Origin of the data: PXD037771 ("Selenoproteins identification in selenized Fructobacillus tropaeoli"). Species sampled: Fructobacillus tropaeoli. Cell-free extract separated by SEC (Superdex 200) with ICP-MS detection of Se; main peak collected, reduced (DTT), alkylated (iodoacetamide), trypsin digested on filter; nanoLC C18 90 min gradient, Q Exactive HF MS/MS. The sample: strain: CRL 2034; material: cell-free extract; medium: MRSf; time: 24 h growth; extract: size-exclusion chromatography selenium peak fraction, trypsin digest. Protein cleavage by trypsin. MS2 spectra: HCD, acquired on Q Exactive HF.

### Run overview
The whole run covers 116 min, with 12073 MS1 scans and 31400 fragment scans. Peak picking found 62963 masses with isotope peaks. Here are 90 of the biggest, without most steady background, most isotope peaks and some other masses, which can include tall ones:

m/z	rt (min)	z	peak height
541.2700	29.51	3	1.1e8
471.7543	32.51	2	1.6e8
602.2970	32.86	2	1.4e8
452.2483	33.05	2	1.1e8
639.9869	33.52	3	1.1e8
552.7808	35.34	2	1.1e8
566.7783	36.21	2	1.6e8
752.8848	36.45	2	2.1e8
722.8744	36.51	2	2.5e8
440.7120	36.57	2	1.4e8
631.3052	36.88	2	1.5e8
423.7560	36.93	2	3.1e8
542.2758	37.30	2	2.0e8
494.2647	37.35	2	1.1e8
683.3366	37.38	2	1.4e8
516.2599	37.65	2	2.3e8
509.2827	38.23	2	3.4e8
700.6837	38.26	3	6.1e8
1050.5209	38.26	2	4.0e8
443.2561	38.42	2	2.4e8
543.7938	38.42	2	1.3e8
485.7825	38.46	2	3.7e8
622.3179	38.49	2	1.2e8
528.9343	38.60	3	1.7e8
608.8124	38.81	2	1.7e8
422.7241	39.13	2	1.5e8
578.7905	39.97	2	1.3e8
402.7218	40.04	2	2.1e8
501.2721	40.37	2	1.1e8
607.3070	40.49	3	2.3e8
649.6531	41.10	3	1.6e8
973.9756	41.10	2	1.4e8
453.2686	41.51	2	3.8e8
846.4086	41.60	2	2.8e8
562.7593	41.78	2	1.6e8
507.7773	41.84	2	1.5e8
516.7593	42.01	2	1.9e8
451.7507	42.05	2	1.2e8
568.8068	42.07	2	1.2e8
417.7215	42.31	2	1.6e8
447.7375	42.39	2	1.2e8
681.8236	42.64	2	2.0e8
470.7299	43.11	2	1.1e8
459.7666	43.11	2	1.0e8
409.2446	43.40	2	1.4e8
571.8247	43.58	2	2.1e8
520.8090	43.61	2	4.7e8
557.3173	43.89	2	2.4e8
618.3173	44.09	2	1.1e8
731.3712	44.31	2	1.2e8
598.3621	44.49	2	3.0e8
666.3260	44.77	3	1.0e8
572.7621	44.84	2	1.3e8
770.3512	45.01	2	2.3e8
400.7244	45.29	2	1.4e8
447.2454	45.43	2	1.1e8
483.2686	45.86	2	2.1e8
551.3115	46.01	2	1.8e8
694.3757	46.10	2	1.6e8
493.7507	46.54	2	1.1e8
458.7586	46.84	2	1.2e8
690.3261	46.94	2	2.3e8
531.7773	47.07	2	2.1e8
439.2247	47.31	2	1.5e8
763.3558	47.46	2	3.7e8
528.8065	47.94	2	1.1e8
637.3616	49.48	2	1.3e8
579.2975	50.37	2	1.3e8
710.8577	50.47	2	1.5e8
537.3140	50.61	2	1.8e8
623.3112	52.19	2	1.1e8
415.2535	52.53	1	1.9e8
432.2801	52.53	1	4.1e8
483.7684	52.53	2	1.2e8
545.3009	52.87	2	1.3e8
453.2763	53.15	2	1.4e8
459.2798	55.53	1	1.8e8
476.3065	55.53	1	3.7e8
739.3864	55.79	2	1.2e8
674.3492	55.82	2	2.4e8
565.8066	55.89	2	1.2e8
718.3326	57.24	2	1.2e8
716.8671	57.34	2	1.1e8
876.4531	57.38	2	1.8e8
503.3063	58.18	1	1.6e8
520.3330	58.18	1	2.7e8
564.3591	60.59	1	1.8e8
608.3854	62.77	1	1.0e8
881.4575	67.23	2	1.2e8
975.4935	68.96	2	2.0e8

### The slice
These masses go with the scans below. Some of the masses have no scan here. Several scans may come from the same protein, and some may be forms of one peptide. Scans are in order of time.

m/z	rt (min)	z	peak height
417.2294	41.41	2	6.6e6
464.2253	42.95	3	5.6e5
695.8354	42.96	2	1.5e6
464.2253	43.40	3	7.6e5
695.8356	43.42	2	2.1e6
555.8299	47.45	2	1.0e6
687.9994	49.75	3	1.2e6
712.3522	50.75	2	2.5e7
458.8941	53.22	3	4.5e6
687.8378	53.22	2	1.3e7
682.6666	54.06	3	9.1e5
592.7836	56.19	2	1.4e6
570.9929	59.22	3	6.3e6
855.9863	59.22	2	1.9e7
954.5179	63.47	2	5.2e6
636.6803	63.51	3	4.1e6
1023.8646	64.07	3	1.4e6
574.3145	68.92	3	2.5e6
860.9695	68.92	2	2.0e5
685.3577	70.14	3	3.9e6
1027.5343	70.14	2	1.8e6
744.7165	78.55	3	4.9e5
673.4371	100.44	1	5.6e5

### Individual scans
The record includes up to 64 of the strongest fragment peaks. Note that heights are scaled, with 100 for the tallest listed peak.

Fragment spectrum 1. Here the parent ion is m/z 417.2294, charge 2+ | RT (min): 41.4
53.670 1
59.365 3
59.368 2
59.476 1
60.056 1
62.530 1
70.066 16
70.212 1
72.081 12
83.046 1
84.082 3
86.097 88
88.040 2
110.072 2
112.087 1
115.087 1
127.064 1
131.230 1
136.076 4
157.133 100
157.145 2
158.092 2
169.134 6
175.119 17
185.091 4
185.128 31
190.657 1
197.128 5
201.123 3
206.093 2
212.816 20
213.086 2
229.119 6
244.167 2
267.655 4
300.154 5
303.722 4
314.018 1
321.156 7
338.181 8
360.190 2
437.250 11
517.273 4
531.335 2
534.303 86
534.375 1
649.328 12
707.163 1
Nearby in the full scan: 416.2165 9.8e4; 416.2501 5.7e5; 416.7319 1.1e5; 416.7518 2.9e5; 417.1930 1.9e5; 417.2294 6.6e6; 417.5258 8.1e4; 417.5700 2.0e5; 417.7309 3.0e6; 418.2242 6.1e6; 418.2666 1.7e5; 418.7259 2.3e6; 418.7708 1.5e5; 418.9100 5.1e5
Peaks accounted for:
ion	m/z
y1 +R	175.12
y2 +Y	338.18
y3 +V	437.25
y4 +P	534.30
y4(2+)	267.66
y5 +D	649.33
b2 +AL	185.13
b3 +D	300.15
y1-NH3	158.09
y2-NH3	321.16
y4-NH3	517.27
a2	157.13
internal PV-CO	169.13
internal DP-CO	185.09
internal PV	197.13
internal LD-CO	201.12
internal DP	213.09
internal LD	229.12
internal PVY	360.19
immonium P	70.07
immonium V	72.08
immonium L/I	86.10
immonium D	88.04
immonium R-NH3	112.09
immonium Y	136.08
Peptide candidates:
1) ALDPVYR (98%)
From: Aspartate-semialdehyde dehydrogenase (asd, A0A3F3GXW5)

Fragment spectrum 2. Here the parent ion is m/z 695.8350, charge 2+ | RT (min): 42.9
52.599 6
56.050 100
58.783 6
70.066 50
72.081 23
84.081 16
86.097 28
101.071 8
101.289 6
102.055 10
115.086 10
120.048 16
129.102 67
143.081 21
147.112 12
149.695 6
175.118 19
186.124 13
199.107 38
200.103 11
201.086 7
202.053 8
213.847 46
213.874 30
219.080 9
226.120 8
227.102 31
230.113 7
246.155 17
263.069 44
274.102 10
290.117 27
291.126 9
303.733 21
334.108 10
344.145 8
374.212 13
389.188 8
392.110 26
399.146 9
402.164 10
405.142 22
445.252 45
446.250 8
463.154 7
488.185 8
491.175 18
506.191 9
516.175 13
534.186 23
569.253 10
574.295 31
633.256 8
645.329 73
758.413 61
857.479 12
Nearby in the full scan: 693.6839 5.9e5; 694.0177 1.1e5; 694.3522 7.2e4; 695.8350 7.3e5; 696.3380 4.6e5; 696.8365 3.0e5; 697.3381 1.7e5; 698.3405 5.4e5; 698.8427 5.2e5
Peaks accounted for:
ion	m/z
y1 +R	175.12
y2 +A	246.16
y3 +Q	374.21
y4 +A	445.25
y5 +E	574.30
y6 +A	645.33
y7 +L	758.41
y8 +V	857.48
b2 +AA	143.08
b3 +M[Oxidation]	290.12
b4 +D	405.14
b5 +E	534.19
b6 +V	633.26
b3-CH4SO	226.12
b5-H2O	516.18
b6-CH4SO	569.25
a2	115.09
a5	506.19
internal AM[Oxidation]D	334.11
internal DEV	344.15
internal M[Oxidation]DE	392.11
immonium V	72.08
immonium L/I	86.10
immonium Q	101.07
immonium E	102.06
Peptide candidates:
1) AAM[Oxidation]DEVLAEAQAR (99%)
From: Aspartate-semialdehyde dehydrogenase (asd, A0A3F3GXW5)

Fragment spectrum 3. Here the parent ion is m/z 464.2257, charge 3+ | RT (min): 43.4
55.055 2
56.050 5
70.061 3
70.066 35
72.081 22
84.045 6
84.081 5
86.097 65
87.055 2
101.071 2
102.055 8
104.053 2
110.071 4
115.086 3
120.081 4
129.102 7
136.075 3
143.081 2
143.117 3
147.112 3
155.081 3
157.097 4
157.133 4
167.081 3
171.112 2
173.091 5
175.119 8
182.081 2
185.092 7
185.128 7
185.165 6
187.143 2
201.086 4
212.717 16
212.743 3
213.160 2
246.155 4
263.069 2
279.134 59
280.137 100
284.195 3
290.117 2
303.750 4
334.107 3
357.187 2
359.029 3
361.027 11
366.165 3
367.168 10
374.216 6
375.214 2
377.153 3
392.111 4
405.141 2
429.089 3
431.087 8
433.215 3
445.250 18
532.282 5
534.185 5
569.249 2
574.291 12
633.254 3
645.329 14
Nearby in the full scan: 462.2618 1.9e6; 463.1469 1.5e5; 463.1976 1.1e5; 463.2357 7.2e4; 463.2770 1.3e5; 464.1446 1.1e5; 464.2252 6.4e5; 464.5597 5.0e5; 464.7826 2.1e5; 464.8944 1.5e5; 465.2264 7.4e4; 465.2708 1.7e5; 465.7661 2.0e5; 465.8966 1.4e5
The same neutral mass as scan 2, in a different charge state. Shared peaks include that scan's b5, b6, y1, y2, y3, y4, y5 and y6.
Peaks accounted for:
ion	m/z
y1 +R	175.12
y2 +A	246.16
y3 +Q	374.22
y4 +A	445.25
y5 +E	574.29
y6 +A	645.33
b2 +AA	143.08
b3 +M[Oxidation]	290.12
b4 +D	405.14
b5 +E	534.19
b6 +V	633.25
y3-NH3	357.19
y5-NH3(2+)	279.13
a2	115.09
internal LA-CO	157.13
internal AE-CO	173.09
internal LA	185.13
internal VL-CO	185.17
internal AE	201.09
internal VL	213.16
internal M[Oxidation]D	263.07
internal VLA	284.20
internal AM[Oxidation]D	334.11
internal M[Oxidation]DE	392.11
immonium V	72.08
immonium E-H2O	84.05
immonium L/I	86.10
immonium Q	101.07
immonium E	102.06
immonium M	104.05
Peptide candidates:
1) AAM[Oxidation]DEVLAEAQAR (99%)
From: Aspartate-semialdehyde dehydrogenase (asd, A0A3F3GXW5)

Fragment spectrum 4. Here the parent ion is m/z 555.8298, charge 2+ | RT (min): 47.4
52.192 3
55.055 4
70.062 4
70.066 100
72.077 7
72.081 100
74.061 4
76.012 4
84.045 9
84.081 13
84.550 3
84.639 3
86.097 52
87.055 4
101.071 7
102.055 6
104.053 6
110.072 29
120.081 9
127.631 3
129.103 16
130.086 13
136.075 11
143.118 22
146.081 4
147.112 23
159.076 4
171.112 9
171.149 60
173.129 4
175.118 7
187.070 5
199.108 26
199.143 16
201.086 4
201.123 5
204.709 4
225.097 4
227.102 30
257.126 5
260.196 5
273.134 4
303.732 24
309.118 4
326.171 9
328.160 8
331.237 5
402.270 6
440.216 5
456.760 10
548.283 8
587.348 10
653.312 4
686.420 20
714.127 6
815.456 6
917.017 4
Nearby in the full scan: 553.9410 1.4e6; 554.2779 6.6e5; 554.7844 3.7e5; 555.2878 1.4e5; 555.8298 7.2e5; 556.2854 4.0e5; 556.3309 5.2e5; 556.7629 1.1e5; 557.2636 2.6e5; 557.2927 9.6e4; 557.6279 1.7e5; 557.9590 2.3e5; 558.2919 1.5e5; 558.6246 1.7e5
Peaks accounted for:
ion	m/z
y1 +K	147.11
y2 +L	260.20
y3 +A	331.24
y4 +A	402.27
y6 +NA	587.35
y7 +V	686.42
y8 +E	815.46
y9(2+) +P	456.76
b2 +VV	199.14
y1-H2O	129.10
y1-NH3	130.09
a2	171.15
internal PE-CO	199.11
internal PE	227.10
internal NAA	257.13
internal VPE	326.17
internal NAAA	328.16
internal PEVN	440.22
immonium P	70.07
immonium V	72.08
immonium E-H2O	84.05
immonium K-NH3	84.08
immonium L/I	86.10
immonium N	87.06
immonium E	102.06
Peptide candidates:
1) VVPEVNAAALK (99%)
From: Aspartate-semialdehyde dehydrogenase (asd, A0A3F3GXW5)

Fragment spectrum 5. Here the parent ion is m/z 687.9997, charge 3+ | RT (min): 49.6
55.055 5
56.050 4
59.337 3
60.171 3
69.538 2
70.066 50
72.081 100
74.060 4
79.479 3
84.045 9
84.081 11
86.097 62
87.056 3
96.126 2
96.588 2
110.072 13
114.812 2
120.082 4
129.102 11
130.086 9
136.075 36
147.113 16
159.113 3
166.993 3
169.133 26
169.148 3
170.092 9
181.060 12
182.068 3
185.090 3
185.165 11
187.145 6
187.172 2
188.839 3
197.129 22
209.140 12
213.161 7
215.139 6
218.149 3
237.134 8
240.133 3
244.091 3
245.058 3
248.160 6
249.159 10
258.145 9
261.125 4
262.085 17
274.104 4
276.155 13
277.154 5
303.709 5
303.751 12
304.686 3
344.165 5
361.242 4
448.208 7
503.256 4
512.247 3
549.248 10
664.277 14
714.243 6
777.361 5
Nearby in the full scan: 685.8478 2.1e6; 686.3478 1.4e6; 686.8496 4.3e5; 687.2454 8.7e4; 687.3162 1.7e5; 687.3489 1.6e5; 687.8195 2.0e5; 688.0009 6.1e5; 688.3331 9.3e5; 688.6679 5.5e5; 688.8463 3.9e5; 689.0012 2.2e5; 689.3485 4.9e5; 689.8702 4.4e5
Peaks accounted for:
ion	m/z
y1 +K	147.11
y1(2+)	74.06
y2 +E	276.16
y4 +GD	448.21
y5 +T	549.25
y6 +D	664.28
y7 +I	777.36
b2 +VP	197.13
b10(2+)	512.25
y1-H2O	129.10
y1-NH3	130.09
y2-H2O	258.15
a2	169.13
internal YI-CO	249.16
internal M[Oxidation]I	261.13
internal GES	274.10
internal YI	277.15
internal PVM[Oxidation]	344.17
immonium P	70.07
immonium V	72.08
immonium E-H2O	84.05
immonium K-NH3	84.08
immonium L/I	86.10
immonium H	110.07
immonium Y	136.08
Peptide candidates:
1) VPVM[Oxidation]IGHGESVYIDTGDEK (90%)
From: Aspartate-semialdehyde dehydrogenase (asd, A0A3F3GXW5)

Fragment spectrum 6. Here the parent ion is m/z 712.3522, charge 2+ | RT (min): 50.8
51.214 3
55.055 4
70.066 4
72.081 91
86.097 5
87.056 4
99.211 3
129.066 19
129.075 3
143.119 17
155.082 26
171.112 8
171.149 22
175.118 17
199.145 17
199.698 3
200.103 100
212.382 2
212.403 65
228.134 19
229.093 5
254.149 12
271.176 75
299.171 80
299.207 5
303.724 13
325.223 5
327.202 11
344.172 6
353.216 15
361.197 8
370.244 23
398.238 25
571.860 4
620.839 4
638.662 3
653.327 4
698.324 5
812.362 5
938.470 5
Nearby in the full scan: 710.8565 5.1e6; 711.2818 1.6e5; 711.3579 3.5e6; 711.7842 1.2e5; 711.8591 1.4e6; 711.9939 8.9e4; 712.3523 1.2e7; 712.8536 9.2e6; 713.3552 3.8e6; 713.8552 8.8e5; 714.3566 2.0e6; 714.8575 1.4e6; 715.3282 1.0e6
Peaks accounted for:
ion	m/z
y1 +R	175.12
y2 +W	361.20
y5 +SSY	698.32
y6 +N	812.36
b2 +AG	129.07
b3 +A	200.10
b4 +V	299.17
b5 +V	398.24
y2-NH3	344.17
a4	271.18
a5	370.24
internal AV-CO	143.12
internal AV	171.11
internal VV-CO	171.15
internal VV	199.15
internal GAV	228.13
internal GAVV	327.20
immonium V	72.08
immonium N	87.06
Peptide candidates:
1) AGAVVVDNSSYWR (99%)
From: Aspartate-semialdehyde dehydrogenase (asd, A0A3F3GXW5)

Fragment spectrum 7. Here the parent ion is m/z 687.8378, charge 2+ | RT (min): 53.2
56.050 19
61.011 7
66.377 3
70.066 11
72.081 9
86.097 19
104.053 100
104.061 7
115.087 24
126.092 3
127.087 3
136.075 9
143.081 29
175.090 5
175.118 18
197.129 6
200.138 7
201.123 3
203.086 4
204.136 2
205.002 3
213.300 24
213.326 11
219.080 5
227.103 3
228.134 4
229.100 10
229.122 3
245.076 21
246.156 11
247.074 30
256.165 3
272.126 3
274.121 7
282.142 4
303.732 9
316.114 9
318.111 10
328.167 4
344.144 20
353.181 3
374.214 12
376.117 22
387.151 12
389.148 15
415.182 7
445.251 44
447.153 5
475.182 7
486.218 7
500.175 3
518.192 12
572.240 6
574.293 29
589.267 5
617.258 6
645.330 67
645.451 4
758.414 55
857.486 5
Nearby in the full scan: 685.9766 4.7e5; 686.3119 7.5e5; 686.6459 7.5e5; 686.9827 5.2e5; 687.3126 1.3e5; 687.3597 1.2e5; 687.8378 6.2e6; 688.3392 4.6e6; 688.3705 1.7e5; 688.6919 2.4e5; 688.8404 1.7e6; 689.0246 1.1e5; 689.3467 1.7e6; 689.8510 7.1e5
Relative to scan 3, this peptide measures about 15.99 Da lighter. Shared peaks include scan 3's b2, y1, y2, y3, y4, y5 and y6. Moved by the same mass: scan 3's b3 to 274.12, b4 to 389.15, b5 to 518.19, b6 to 617.26.
Peaks accounted for:
ion	m/z
y1 +R	175.12
y2 +A	246.16
y3 +Q	374.21
y4 +A	445.25
y5 +E	574.29
y6 +A	645.33
y7 +L	758.41
y8 +V	857.49
b2 +AA	143.08
b3 +M	274.12
b4 +D	389.15
b5 +E	518.19
b6 +V	617.26
b5-H2O	500.18
a2	115.09
a6	589.27
internal AM-CO	175.09
internal AM	203.09
internal MD-CO	219.08
internal DE	245.08
internal MD	247.07
internal AEA	272.13
internal AMD	318.11
internal DEV	344.14
internal MDE	376.12
internal AMDE	447.15
internal MDEV	475.18
immonium V	72.08
immonium L/I	86.10
immonium M	104.05
Peptide candidates:
1) AAMDEVLAEAQAR (99%)
From: Aspartate-semialdehyde dehydrogenase (asd, A0A3F3GXW5)

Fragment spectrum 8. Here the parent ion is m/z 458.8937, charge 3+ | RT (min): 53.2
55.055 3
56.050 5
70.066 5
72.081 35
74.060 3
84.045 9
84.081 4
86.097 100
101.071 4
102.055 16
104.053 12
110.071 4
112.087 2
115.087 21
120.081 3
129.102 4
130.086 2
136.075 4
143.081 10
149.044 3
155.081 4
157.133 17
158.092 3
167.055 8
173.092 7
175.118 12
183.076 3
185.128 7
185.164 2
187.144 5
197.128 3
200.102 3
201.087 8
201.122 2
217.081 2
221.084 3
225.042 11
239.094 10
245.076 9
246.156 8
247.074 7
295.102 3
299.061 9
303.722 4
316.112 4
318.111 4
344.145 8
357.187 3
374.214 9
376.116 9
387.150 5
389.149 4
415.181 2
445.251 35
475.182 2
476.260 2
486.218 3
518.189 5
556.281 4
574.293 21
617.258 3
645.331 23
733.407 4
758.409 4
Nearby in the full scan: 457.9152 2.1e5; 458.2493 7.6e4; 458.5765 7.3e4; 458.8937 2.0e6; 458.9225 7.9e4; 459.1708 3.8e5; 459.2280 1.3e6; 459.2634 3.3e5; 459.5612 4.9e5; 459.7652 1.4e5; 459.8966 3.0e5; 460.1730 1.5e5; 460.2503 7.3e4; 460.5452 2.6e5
Same neutral mass as scan 7, at another charge and at about the same time. The peaks in common include that scan's b6, y1, y2, y3, y4, y5, y6 and y7.
Peaks accounted for:
ion	m/z
y1 +R	175.12
y2 +A	246.16
y3 +Q	374.21
y4 +A	445.25
y5 +E	574.29
y6 +A	645.33
y7 +L	758.41
b2 +AA	143.08
b4 +MD	389.15
b5 +E	518.19
b6 +V	617.26
y1-NH3	158.09
y3-NH3	357.19
y5-H2O	556.28
a2	115.09
internal LA-CO	157.13
internal AE-CO	173.09
internal AE-H2O	183.08
internal LA	185.13
internal AQ	200.10
internal AE	201.09
internal DE-CO	217.08
internal DE	245.08
internal MD	247.07
internal AMD	318.11
internal DEV	344.15
internal MDE	376.12
internal MDEV	475.18
immonium V	72.08
immonium E-H2O	84.05
immonium L/I	86.10
immonium Q	101.07
immonium E	102.06
immonium M	104.05
immonium R-NH3	112.09
Peptide candidates:
1) AAMDEVLAEAQAR (99%)
From: Aspartate-semialdehyde dehydrogenase (asd, A0A3F3GXW5)

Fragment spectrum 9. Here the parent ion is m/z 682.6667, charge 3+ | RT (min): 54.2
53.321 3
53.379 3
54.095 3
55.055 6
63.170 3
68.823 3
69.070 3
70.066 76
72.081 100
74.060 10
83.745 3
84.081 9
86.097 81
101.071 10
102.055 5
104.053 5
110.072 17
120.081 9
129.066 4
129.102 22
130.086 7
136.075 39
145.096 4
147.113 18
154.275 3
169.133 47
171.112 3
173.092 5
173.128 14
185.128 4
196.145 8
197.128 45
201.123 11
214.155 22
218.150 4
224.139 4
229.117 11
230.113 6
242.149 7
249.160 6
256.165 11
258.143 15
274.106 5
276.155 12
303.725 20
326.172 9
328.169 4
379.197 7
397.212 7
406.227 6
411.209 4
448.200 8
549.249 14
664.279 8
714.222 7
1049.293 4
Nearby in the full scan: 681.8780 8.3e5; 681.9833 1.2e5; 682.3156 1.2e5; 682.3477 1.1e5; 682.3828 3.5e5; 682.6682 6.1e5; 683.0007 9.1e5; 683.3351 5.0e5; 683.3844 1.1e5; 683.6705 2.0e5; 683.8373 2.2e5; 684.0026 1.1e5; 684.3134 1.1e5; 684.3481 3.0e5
Compared with scan 5, the neutral mass is about 16.00 Da lighter. The peaks in common include that scan's b2, y1, y1(2+), y2, y4, y5 and y6.
Peaks accounted for:
ion	m/z
y1 +K	147.11
y1(2+)	74.06
y2 +E	276.16
y4 +GD	448.20
y5 +T	549.25
y6 +D	664.28
b2 +VP	197.13
y1-H2O	129.10
y1-NH3	130.09
y2-H2O	258.14
a2	169.13
internal IG	171.11
internal ID-CO	201.12
internal ID	229.12
internal PVM	328.17
immonium P	70.07
immonium V	72.08
immonium K-NH3	84.08
immonium L/I	86.10
immonium E	102.06
immonium M	104.05
immonium H	110.07
immonium Y	136.08
Peptide candidates:
1) VPVMIGHGESVYIDTGDEK (90%)
From: Aspartate-semialdehyde dehydrogenase (asd, A0A3F3GXW5)

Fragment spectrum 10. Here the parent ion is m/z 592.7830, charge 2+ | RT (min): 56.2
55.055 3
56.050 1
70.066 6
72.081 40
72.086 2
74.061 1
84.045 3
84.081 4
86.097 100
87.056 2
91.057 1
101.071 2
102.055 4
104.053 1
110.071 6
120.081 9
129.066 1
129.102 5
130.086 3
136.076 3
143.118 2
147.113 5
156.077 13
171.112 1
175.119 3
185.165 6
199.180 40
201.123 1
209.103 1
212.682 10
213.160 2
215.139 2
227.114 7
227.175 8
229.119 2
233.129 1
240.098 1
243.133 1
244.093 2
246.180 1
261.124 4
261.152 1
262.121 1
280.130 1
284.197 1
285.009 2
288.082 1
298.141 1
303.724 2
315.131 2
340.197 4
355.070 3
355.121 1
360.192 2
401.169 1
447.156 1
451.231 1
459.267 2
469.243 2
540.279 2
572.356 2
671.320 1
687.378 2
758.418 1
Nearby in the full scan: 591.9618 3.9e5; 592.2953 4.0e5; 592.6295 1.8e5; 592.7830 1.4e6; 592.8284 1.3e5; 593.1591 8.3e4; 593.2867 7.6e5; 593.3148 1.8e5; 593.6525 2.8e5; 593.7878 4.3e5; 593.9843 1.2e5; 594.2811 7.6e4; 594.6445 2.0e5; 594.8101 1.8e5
Peaks accounted for:
ion	m/z
y1 +H	156.08
y2 +A	227.11
y3 +L	340.20
y4 +E	469.24
y5 +A	540.28
y6 +M	671.32
b2 +LL	227.18
b3 +G	284.20
y2-H2O	209.10
y4-H2O	451.23
a2	199.18
internal LG-CO	143.12
internal LG	171.11
internal EL-CO	215.14
internal EL	243.13
internal GDD	288.08
internal LGDD	401.17
internal DMAE	447.16
immonium E-H2O	84.05
immonium L/I	86.10
immonium E	102.06
immonium M	104.05
immonium H	110.07
Peptide candidates:
1) LLGDDMAELAH (95%)
From: Aspartate-semialdehyde dehydrogenase (asd, A0A3F3GXW5)

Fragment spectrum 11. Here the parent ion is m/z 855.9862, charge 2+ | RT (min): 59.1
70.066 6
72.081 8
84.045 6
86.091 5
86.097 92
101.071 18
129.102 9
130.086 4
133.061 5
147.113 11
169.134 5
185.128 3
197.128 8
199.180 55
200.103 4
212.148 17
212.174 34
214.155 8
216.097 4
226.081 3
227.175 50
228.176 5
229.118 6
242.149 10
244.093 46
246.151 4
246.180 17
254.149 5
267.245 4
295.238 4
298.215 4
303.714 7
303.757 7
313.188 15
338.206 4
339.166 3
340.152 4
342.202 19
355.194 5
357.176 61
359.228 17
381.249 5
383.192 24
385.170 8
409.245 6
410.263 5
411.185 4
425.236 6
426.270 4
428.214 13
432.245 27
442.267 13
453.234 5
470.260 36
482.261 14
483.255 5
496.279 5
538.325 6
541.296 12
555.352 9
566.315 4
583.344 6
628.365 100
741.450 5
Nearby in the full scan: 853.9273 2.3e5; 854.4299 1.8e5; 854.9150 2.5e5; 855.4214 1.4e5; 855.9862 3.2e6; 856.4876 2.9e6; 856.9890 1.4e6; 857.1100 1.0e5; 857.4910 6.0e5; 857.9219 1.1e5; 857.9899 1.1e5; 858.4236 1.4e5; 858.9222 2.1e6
Peaks accounted for:
ion	m/z
y1 +K	147.11
y2 +V	246.18
y4 +GE	432.25
y6 +PV	628.37
y7 +I	741.45
b2 +IL	227.18
b3 +D	342.20
b4 +Q	470.26
b5 +L	583.34
y1-H2O	129.10
y1-NH3	130.09
b4-NH3	453.23
b5-NH3	566.32
a2	199.18
a4	442.27
a5	555.35
internal PV-CO	169.13
internal LA	185.13
internal PV	197.13
internal AQ	200.10
internal QL-CO	214.16
internal QS	216.10
internal LD	229.12
internal QL	242.15
internal DQ	244.09
internal PVG	254.15
internal QLA	313.19
internal LDQ	357.18
internal PVGE	383.19
internal DQLA	428.21
internal PVGEV	482.26
immonium P	70.07
immonium V	72.08
immonium E-H2O	84.05
immonium L/I	86.10
immonium Q	101.07
Peptide candidates:
1) ILDQLAQSTIPVGEVK (99%)
From: Aspartate-semialdehyde dehydrogenase (asd, A0A3F3GXW5)

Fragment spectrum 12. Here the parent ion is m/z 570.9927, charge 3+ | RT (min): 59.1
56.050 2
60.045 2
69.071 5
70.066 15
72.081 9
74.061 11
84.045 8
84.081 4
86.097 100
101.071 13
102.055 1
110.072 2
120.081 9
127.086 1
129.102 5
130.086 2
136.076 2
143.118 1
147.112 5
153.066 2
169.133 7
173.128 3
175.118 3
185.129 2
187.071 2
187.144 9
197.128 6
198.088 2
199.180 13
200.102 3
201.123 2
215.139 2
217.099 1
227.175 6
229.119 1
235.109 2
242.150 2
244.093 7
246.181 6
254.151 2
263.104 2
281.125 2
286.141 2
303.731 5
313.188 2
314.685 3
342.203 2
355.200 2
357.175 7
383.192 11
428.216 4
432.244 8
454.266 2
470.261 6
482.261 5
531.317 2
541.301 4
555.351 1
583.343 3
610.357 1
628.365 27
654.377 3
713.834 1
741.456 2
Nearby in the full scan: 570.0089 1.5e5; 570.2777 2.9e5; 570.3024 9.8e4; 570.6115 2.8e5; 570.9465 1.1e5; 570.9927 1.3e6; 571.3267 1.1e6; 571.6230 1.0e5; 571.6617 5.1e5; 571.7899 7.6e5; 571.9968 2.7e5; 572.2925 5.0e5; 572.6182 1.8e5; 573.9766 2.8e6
The same neutral mass as scan 11, in a different charge state and at about the same time. The peaks in common include scan 11's b3, b4, b5, y1, y2, y4, y6 and y7.
Peaks accounted for:
ion	m/z
y1 +K	147.11
y1(2+)	74.06
y2 +V	246.18
y4 +GE	432.24
y5 +V	531.32
y6 +P	628.37
y6(2+)	314.69
y7 +I	741.46
b2 +IL	227.18
b3 +D	342.20
b4 +Q	470.26
b5 +L	583.34
b6 +A	654.38
y1-H2O	129.10
y1-NH3	130.09
y6-H2O	610.36
a2	199.18
a5	555.35
internal PV-CO	169.13
internal LA	185.13
internal GE	187.07
internal TI-CO	187.14
internal PV	197.13
internal AQ	200.10
internal LD-CO	201.12
internal TI	215.14
internal LD	229.12
internal QL	242.15
internal DQ	244.09
internal PVG	254.15
internal VGE	286.14
internal QLA	313.19
internal LDQ	357.18
internal PVGE	383.19
internal DQLA	428.22
internal PVGEV	482.26
immonium S	60.05
immonium P	70.07
immonium V	72.08
immonium E-H2O	84.05
immonium K-NH3	84.08
immonium L/I	86.10
immonium Q	101.07
immonium E	102.06
Peptide candidates:
1) ILDQLAQSTIPVGEVK (99%)
From: Aspartate-semialdehyde dehydrogenase (asd, A0A3F3GXW5)

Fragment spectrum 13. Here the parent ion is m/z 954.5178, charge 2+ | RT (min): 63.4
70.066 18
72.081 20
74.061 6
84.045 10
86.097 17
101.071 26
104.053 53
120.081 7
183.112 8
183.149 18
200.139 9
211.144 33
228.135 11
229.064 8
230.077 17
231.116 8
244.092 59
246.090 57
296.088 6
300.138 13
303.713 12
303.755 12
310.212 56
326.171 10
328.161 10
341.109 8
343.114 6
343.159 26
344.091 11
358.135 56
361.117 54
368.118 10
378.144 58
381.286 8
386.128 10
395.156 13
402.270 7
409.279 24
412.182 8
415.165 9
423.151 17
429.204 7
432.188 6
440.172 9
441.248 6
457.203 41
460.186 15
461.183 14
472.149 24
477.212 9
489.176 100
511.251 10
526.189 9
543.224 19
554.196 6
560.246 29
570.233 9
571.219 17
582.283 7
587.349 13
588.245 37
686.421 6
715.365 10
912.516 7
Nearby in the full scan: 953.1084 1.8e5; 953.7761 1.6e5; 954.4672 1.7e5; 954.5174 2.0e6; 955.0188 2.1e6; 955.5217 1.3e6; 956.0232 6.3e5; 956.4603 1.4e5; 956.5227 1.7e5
Relative to scan 4, the neutral mass is about 797.38 Da heavier. Recurring here: that scan's y4, y6 and y7.
Peaks accounted for:
ion	m/z
y4	402.27
y6 +NA	587.35
y7 +V	686.42
y9 +PE	912.52
b2 +MN	246.09
b3 +D	361.12
b4 +Q	489.18
b5 +V	588.25
b2-NH3	229.06
b3-NH3	344.09
b4-NH3	472.15
b5-H2O	570.23
b5-NH3	571.22
a4	461.18
a5	560.25
internal VPL	310.21
internal VPE	326.17
internal NAAA	328.16
internal DQV	343.16
internal NDQ	358.14
internal VPLV	409.28
internal NDQV	457.20
internal PEVNA	511.25
immonium P	70.07
immonium V	72.08
immonium E-H2O	84.05
immonium L/I	86.10
immonium Q	101.07
immonium M	104.05
Peptide candidates:
1) MNDQVPLVVPEVNAAALK (90%)
From: Aspartate-semialdehyde dehydrogenase (asd, A0A3F3GXW5)

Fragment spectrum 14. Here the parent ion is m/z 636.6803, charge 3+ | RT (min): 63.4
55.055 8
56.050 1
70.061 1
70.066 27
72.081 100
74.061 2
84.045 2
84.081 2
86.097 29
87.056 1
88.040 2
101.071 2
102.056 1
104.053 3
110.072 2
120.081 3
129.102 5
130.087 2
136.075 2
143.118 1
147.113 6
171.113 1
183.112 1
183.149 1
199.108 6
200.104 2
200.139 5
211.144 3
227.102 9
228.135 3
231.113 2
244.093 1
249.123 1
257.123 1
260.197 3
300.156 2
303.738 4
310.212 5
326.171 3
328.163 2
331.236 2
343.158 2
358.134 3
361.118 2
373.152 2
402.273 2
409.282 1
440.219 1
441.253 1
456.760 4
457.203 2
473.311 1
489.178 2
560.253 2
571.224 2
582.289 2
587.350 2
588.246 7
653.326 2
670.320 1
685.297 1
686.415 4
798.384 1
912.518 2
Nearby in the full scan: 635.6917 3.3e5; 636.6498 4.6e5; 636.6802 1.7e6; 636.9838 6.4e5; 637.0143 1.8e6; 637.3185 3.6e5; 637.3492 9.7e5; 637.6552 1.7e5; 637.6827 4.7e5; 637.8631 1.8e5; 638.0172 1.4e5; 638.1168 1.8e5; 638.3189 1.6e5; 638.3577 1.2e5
Same neutral mass as scan 13, in a different charge state and at about the same time. The peaks in common include that scan's b3, b4, b5, y4, y6, y7 and y9.
Peaks accounted for:
ion	m/z
y1 +K	147.11
y1(2+)	74.06
y2 +L	260.20
y3 +A	331.24
y4 +A	402.27
y5 +A	473.31
y6 +N	587.35
y7 +V	686.42
y9 +PE	912.52
y9(2+)	456.76
b3 +MND	361.12
b4 +Q	489.18
b5 +V	588.25
b6 +P	685.30
b7 +L	798.38
y1-H2O	129.10
y1-NH3	130.09
b5-NH3	571.22
a5	560.25
internal PL-CO	183.15
internal PE-CO	199.11
internal QV-CO	200.14
internal PL	211.14
internal PE	227.10
internal QV	228.14
internal DQ	244.09
internal NAA	257.12
internal VPL	310.21
internal VPE	326.17
internal NAAA	328.16
internal NDQ	358.13
internal VPLV	409.28
internal NDQV	457.20
internal PEVNAA	582.29
immonium P	70.07
immonium V	72.08
immonium E-H2O	84.05
immonium K-NH3	84.08
immonium L/I	86.10
immonium N	87.06
immonium D	88.04
immonium Q	101.07
immonium E	102.06
immonium M	104.05
Peptide candidates:
1) MNDQVPLVVPEVNAAALK (99%)
From: Aspartate-semialdehyde dehydrogenase (asd, A0A3F3GXW5)

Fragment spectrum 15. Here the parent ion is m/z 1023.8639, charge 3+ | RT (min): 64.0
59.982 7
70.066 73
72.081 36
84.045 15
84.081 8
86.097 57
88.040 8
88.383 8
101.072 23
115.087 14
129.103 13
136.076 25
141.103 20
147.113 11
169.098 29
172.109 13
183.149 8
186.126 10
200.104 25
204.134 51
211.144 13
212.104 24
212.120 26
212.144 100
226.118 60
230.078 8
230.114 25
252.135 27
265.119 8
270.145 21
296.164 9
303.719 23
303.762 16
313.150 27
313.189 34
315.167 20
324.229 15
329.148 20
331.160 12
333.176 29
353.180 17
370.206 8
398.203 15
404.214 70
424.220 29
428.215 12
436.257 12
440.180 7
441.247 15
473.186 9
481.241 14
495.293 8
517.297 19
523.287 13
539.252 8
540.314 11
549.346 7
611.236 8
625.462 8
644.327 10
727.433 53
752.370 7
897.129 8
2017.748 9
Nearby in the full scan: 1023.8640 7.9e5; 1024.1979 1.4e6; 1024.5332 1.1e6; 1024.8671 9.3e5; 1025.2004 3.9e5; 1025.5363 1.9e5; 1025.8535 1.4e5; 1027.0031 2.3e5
Peaks accounted for:
ion	m/z
y1 +K	147.11
y2 +G	204.13
y3 +E	333.18
y4 +A	404.21
y5 +L	517.30
y7 +PL	727.43
b2 +QA	200.10
b3 +I	313.19
b4 +G	370.21
b5 +A	441.25
b6 +V	540.31
y1-H2O	129.10
y3-H2O	315.17
b3-NH3	296.16
b4-NH3	353.18
b5-NH3	424.22
b6-NH3	523.29
a1	101.07
a2	172.11
internal PA-CO	141.10
internal PA	169.10
internal PL-CO	183.15
internal PL	211.14
internal TQ-H2O	212.10
internal PQ	226.12
internal DN	230.08
internal TQ	230.11
internal PAT-H2O	252.14
internal TY	265.12
internal PAT	270.15
internal TQT-H2O	313.15
internal PLL	324.23
internal VDN	329.15
internal TQT	331.16
internal PATQ	398.20
internal VDNV	428.22
internal PQPL	436.26
internal IEDD	473.19
immonium P	70.07
immonium V	72.08
immonium E-H2O	84.05
immonium K-NH3	84.08
immonium L/I	86.10
immonium D	88.04
immonium Y	136.08
Peptide candidates:
1) QAIGAVDNVIIEDDPATQTYPQPLLAEGK via the M+3 peak (90%)
From: Aspartate-semialdehyde dehydrogenase (asd, A0A3F3GXW5)

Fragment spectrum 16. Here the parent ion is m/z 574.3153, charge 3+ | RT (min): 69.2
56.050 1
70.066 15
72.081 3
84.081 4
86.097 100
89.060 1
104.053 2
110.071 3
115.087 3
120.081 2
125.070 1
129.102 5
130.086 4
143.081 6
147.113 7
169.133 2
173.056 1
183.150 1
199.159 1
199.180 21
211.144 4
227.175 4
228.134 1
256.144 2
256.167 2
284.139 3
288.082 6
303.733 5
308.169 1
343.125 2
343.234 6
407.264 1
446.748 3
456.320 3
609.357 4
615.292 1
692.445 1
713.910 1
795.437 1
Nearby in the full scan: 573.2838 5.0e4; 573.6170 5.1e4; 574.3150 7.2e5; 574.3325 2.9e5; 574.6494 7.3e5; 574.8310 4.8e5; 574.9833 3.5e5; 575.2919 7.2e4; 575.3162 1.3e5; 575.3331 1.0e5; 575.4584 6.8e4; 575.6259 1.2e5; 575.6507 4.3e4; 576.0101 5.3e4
Peaks accounted for:
ion	m/z
y1 +K	147.11
y3 +PV	343.23
y4 +L	456.32
y6 +HV	692.45
b2 +LL	227.18
y1-H2O	129.10
y1-NH3	130.09
a2	199.18
internal GD	173.06
internal LP-CO	183.15
internal LP	211.14
internal GDD	288.08
internal AHV	308.17
immonium P	70.07
immonium V	72.08
immonium K-NH3	84.08
immonium L/I	86.10
immonium M	104.05
immonium H	110.07
Peptide candidates:
1) LLGDDMAELAHVLPVK (90%)
From: Aspartate-semialdehyde dehydrogenase (asd, A0A3F3GXW5)

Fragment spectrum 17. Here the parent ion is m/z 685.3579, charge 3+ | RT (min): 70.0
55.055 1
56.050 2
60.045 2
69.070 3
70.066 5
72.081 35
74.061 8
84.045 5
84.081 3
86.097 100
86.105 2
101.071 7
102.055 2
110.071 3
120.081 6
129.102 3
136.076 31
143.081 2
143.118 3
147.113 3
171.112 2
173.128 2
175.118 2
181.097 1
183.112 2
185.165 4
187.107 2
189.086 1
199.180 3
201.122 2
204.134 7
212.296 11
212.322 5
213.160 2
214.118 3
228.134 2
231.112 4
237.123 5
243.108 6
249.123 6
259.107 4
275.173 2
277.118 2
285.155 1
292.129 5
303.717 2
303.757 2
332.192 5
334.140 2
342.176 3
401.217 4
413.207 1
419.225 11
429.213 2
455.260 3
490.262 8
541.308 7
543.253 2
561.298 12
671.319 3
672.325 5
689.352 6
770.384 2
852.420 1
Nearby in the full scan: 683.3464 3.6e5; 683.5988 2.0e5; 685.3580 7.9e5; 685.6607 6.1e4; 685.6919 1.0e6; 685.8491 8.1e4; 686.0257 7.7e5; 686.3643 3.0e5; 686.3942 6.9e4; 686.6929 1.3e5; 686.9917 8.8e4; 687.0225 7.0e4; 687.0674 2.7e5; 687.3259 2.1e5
Peaks accounted for:
ion	m/z
y1 +K	147.11
y1(2+)	74.06
y2 +G	204.13
y3 +A	275.17
y4 +G	332.19
y5 +S	419.23
y6 +A	490.26
y7 +A	561.30
y8 +Q	689.35
y9 +Y	852.42
b2 +EF	277.12
b3 +G	334.14
y1-H2O	129.10
y2-NH3	187.11
y5-H2O	401.22
y6-NH3(2+)	237.12
y8-NH3	672.33
b2-H2O	259.11
b4-H2O	429.21
b5-H2O	543.25
b6-H2O	671.32
b7-H2O	770.38
a1	102.06
a2	249.12
internal AA	143.08
internal GL-CO	143.12
internal GL	171.11
internal IS-CO	173.13
internal IS-H2O	183.11
internal VI-CO	185.17
internal ST	189.09
internal IS	201.12
internal VI	213.16
internal LN	228.13
internal NQ	243.11
internal GLN	285.16
internal YQ	292.13
internal NQV	342.18
internal LNQV	455.26
immonium S	60.05
immonium V	72.08
immonium E-H2O	84.05
immonium K-NH3	84.08
immonium L/I	86.10
immonium Q	101.07
immonium F	120.08
immonium Y	136.08
Peptide candidates:
1) EFGLNQVIISTYQAASGAGK (99%)
From: Aspartate-semialdehyde dehydrogenase (asd, A0A3F3GXW5)

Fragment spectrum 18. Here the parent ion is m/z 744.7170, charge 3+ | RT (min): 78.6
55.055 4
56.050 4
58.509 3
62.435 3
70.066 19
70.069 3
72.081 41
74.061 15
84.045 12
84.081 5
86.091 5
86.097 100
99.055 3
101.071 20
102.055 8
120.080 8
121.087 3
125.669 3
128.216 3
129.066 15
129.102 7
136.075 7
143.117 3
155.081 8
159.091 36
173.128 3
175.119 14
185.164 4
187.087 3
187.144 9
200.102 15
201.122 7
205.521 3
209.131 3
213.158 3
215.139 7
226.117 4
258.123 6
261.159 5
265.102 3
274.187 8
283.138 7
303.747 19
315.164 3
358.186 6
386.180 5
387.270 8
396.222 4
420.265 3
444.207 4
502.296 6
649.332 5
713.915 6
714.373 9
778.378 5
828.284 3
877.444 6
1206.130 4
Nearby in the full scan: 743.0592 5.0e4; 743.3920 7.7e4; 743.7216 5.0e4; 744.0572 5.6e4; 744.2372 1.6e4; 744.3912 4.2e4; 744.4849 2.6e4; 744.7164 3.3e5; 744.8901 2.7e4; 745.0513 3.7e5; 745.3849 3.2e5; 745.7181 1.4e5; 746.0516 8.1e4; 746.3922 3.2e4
Peaks accounted for:
ion	m/z
y1 +R	175.12
y2 +V	274.19
y3 +L	387.27
y4 +D	502.30
y5 +M[Oxidation]	649.33
y6 +E	778.38
y7 +V	877.44
b2 +GA	129.07
b3 +A	200.10
b4 +W	386.18
y6-CH4SO	714.37
a2	101.07
a4	358.19
internal TV-CO	173.13
internal LV-CO	185.16
internal TL-CO	187.14
internal TV	201.12
internal LV	213.16
internal TL	215.14
internal AW	258.12
internal NTV	315.16
internal NTVE	444.21
immonium V	72.08
immonium T	74.06
immonium E-H2O	84.05
immonium L/I	86.10
immonium E	102.06
immonium W	159.09
Peptide candidates:
1) GAAWNTVEIAQTLVEM[Oxidation]DLVR (99%)
From: Aspartate-semialdehyde dehydrogenase (asd, A0A3F3GXW5)

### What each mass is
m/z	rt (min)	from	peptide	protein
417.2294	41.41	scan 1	ALDPVYR	asd
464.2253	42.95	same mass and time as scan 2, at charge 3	AAM[Oxidation]DEVLAEAQAR	asd
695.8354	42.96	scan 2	AAM[Oxidation]DEVLAEAQAR	asd
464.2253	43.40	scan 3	AAM[Oxidation]DEVLAEAQAR	asd
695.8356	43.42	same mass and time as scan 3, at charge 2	AAM[Oxidation]DEVLAEAQAR	asd
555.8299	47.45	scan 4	VVPEVNAAALK	asd
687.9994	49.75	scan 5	VPVM[Oxidation]IGHGESVYIDTGDEK	asd
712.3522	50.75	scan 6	AGAVVVDNSSYWR	asd
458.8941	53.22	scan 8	AAMDEVLAEAQAR	asd
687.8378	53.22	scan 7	AAMDEVLAEAQAR	asd
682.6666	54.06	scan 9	VPVMIGHGESVYIDTGDEK	asd
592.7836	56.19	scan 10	LLGDDMAELAH	asd
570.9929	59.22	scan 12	ILDQLAQSTIPVGEVK	asd
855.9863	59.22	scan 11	ILDQLAQSTIPVGEVK	asd
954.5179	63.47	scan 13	MNDQVPLVVPEVNAAALK	asd
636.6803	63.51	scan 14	MNDQVPLVVPEVNAAALK	asd
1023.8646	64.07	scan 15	QAIGAVDNVIIEDDPATQTYPQPLLAEGK via the M+3 peak	asd
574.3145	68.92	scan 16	LLGDDMAELAHVLPVK	asd
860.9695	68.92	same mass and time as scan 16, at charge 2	LLGDDMAELAHVLPVK	asd
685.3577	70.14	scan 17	EFGLNQVIISTYQAASGAGK	asd
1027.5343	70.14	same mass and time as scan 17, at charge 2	EFGLNQVIISTYQAASGAGK	asd
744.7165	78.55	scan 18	GAAWNTVEIAQTLVEM[Oxidation]DLVR	asd
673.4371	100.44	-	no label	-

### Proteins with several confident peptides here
- Scans 1, 2, 3, 4, 5, 6, 7, 8, 9, 10, 11, 12, 13, 14, 15, 16, 17 and 18: 12 peptides of Aspartate-semialdehyde dehydrogenase (asd, A0A3F3GXW5). These scans cover residues 22-37, 91-121, 140-195, 252-270, 278-306 and 336-355 of its 363 residues.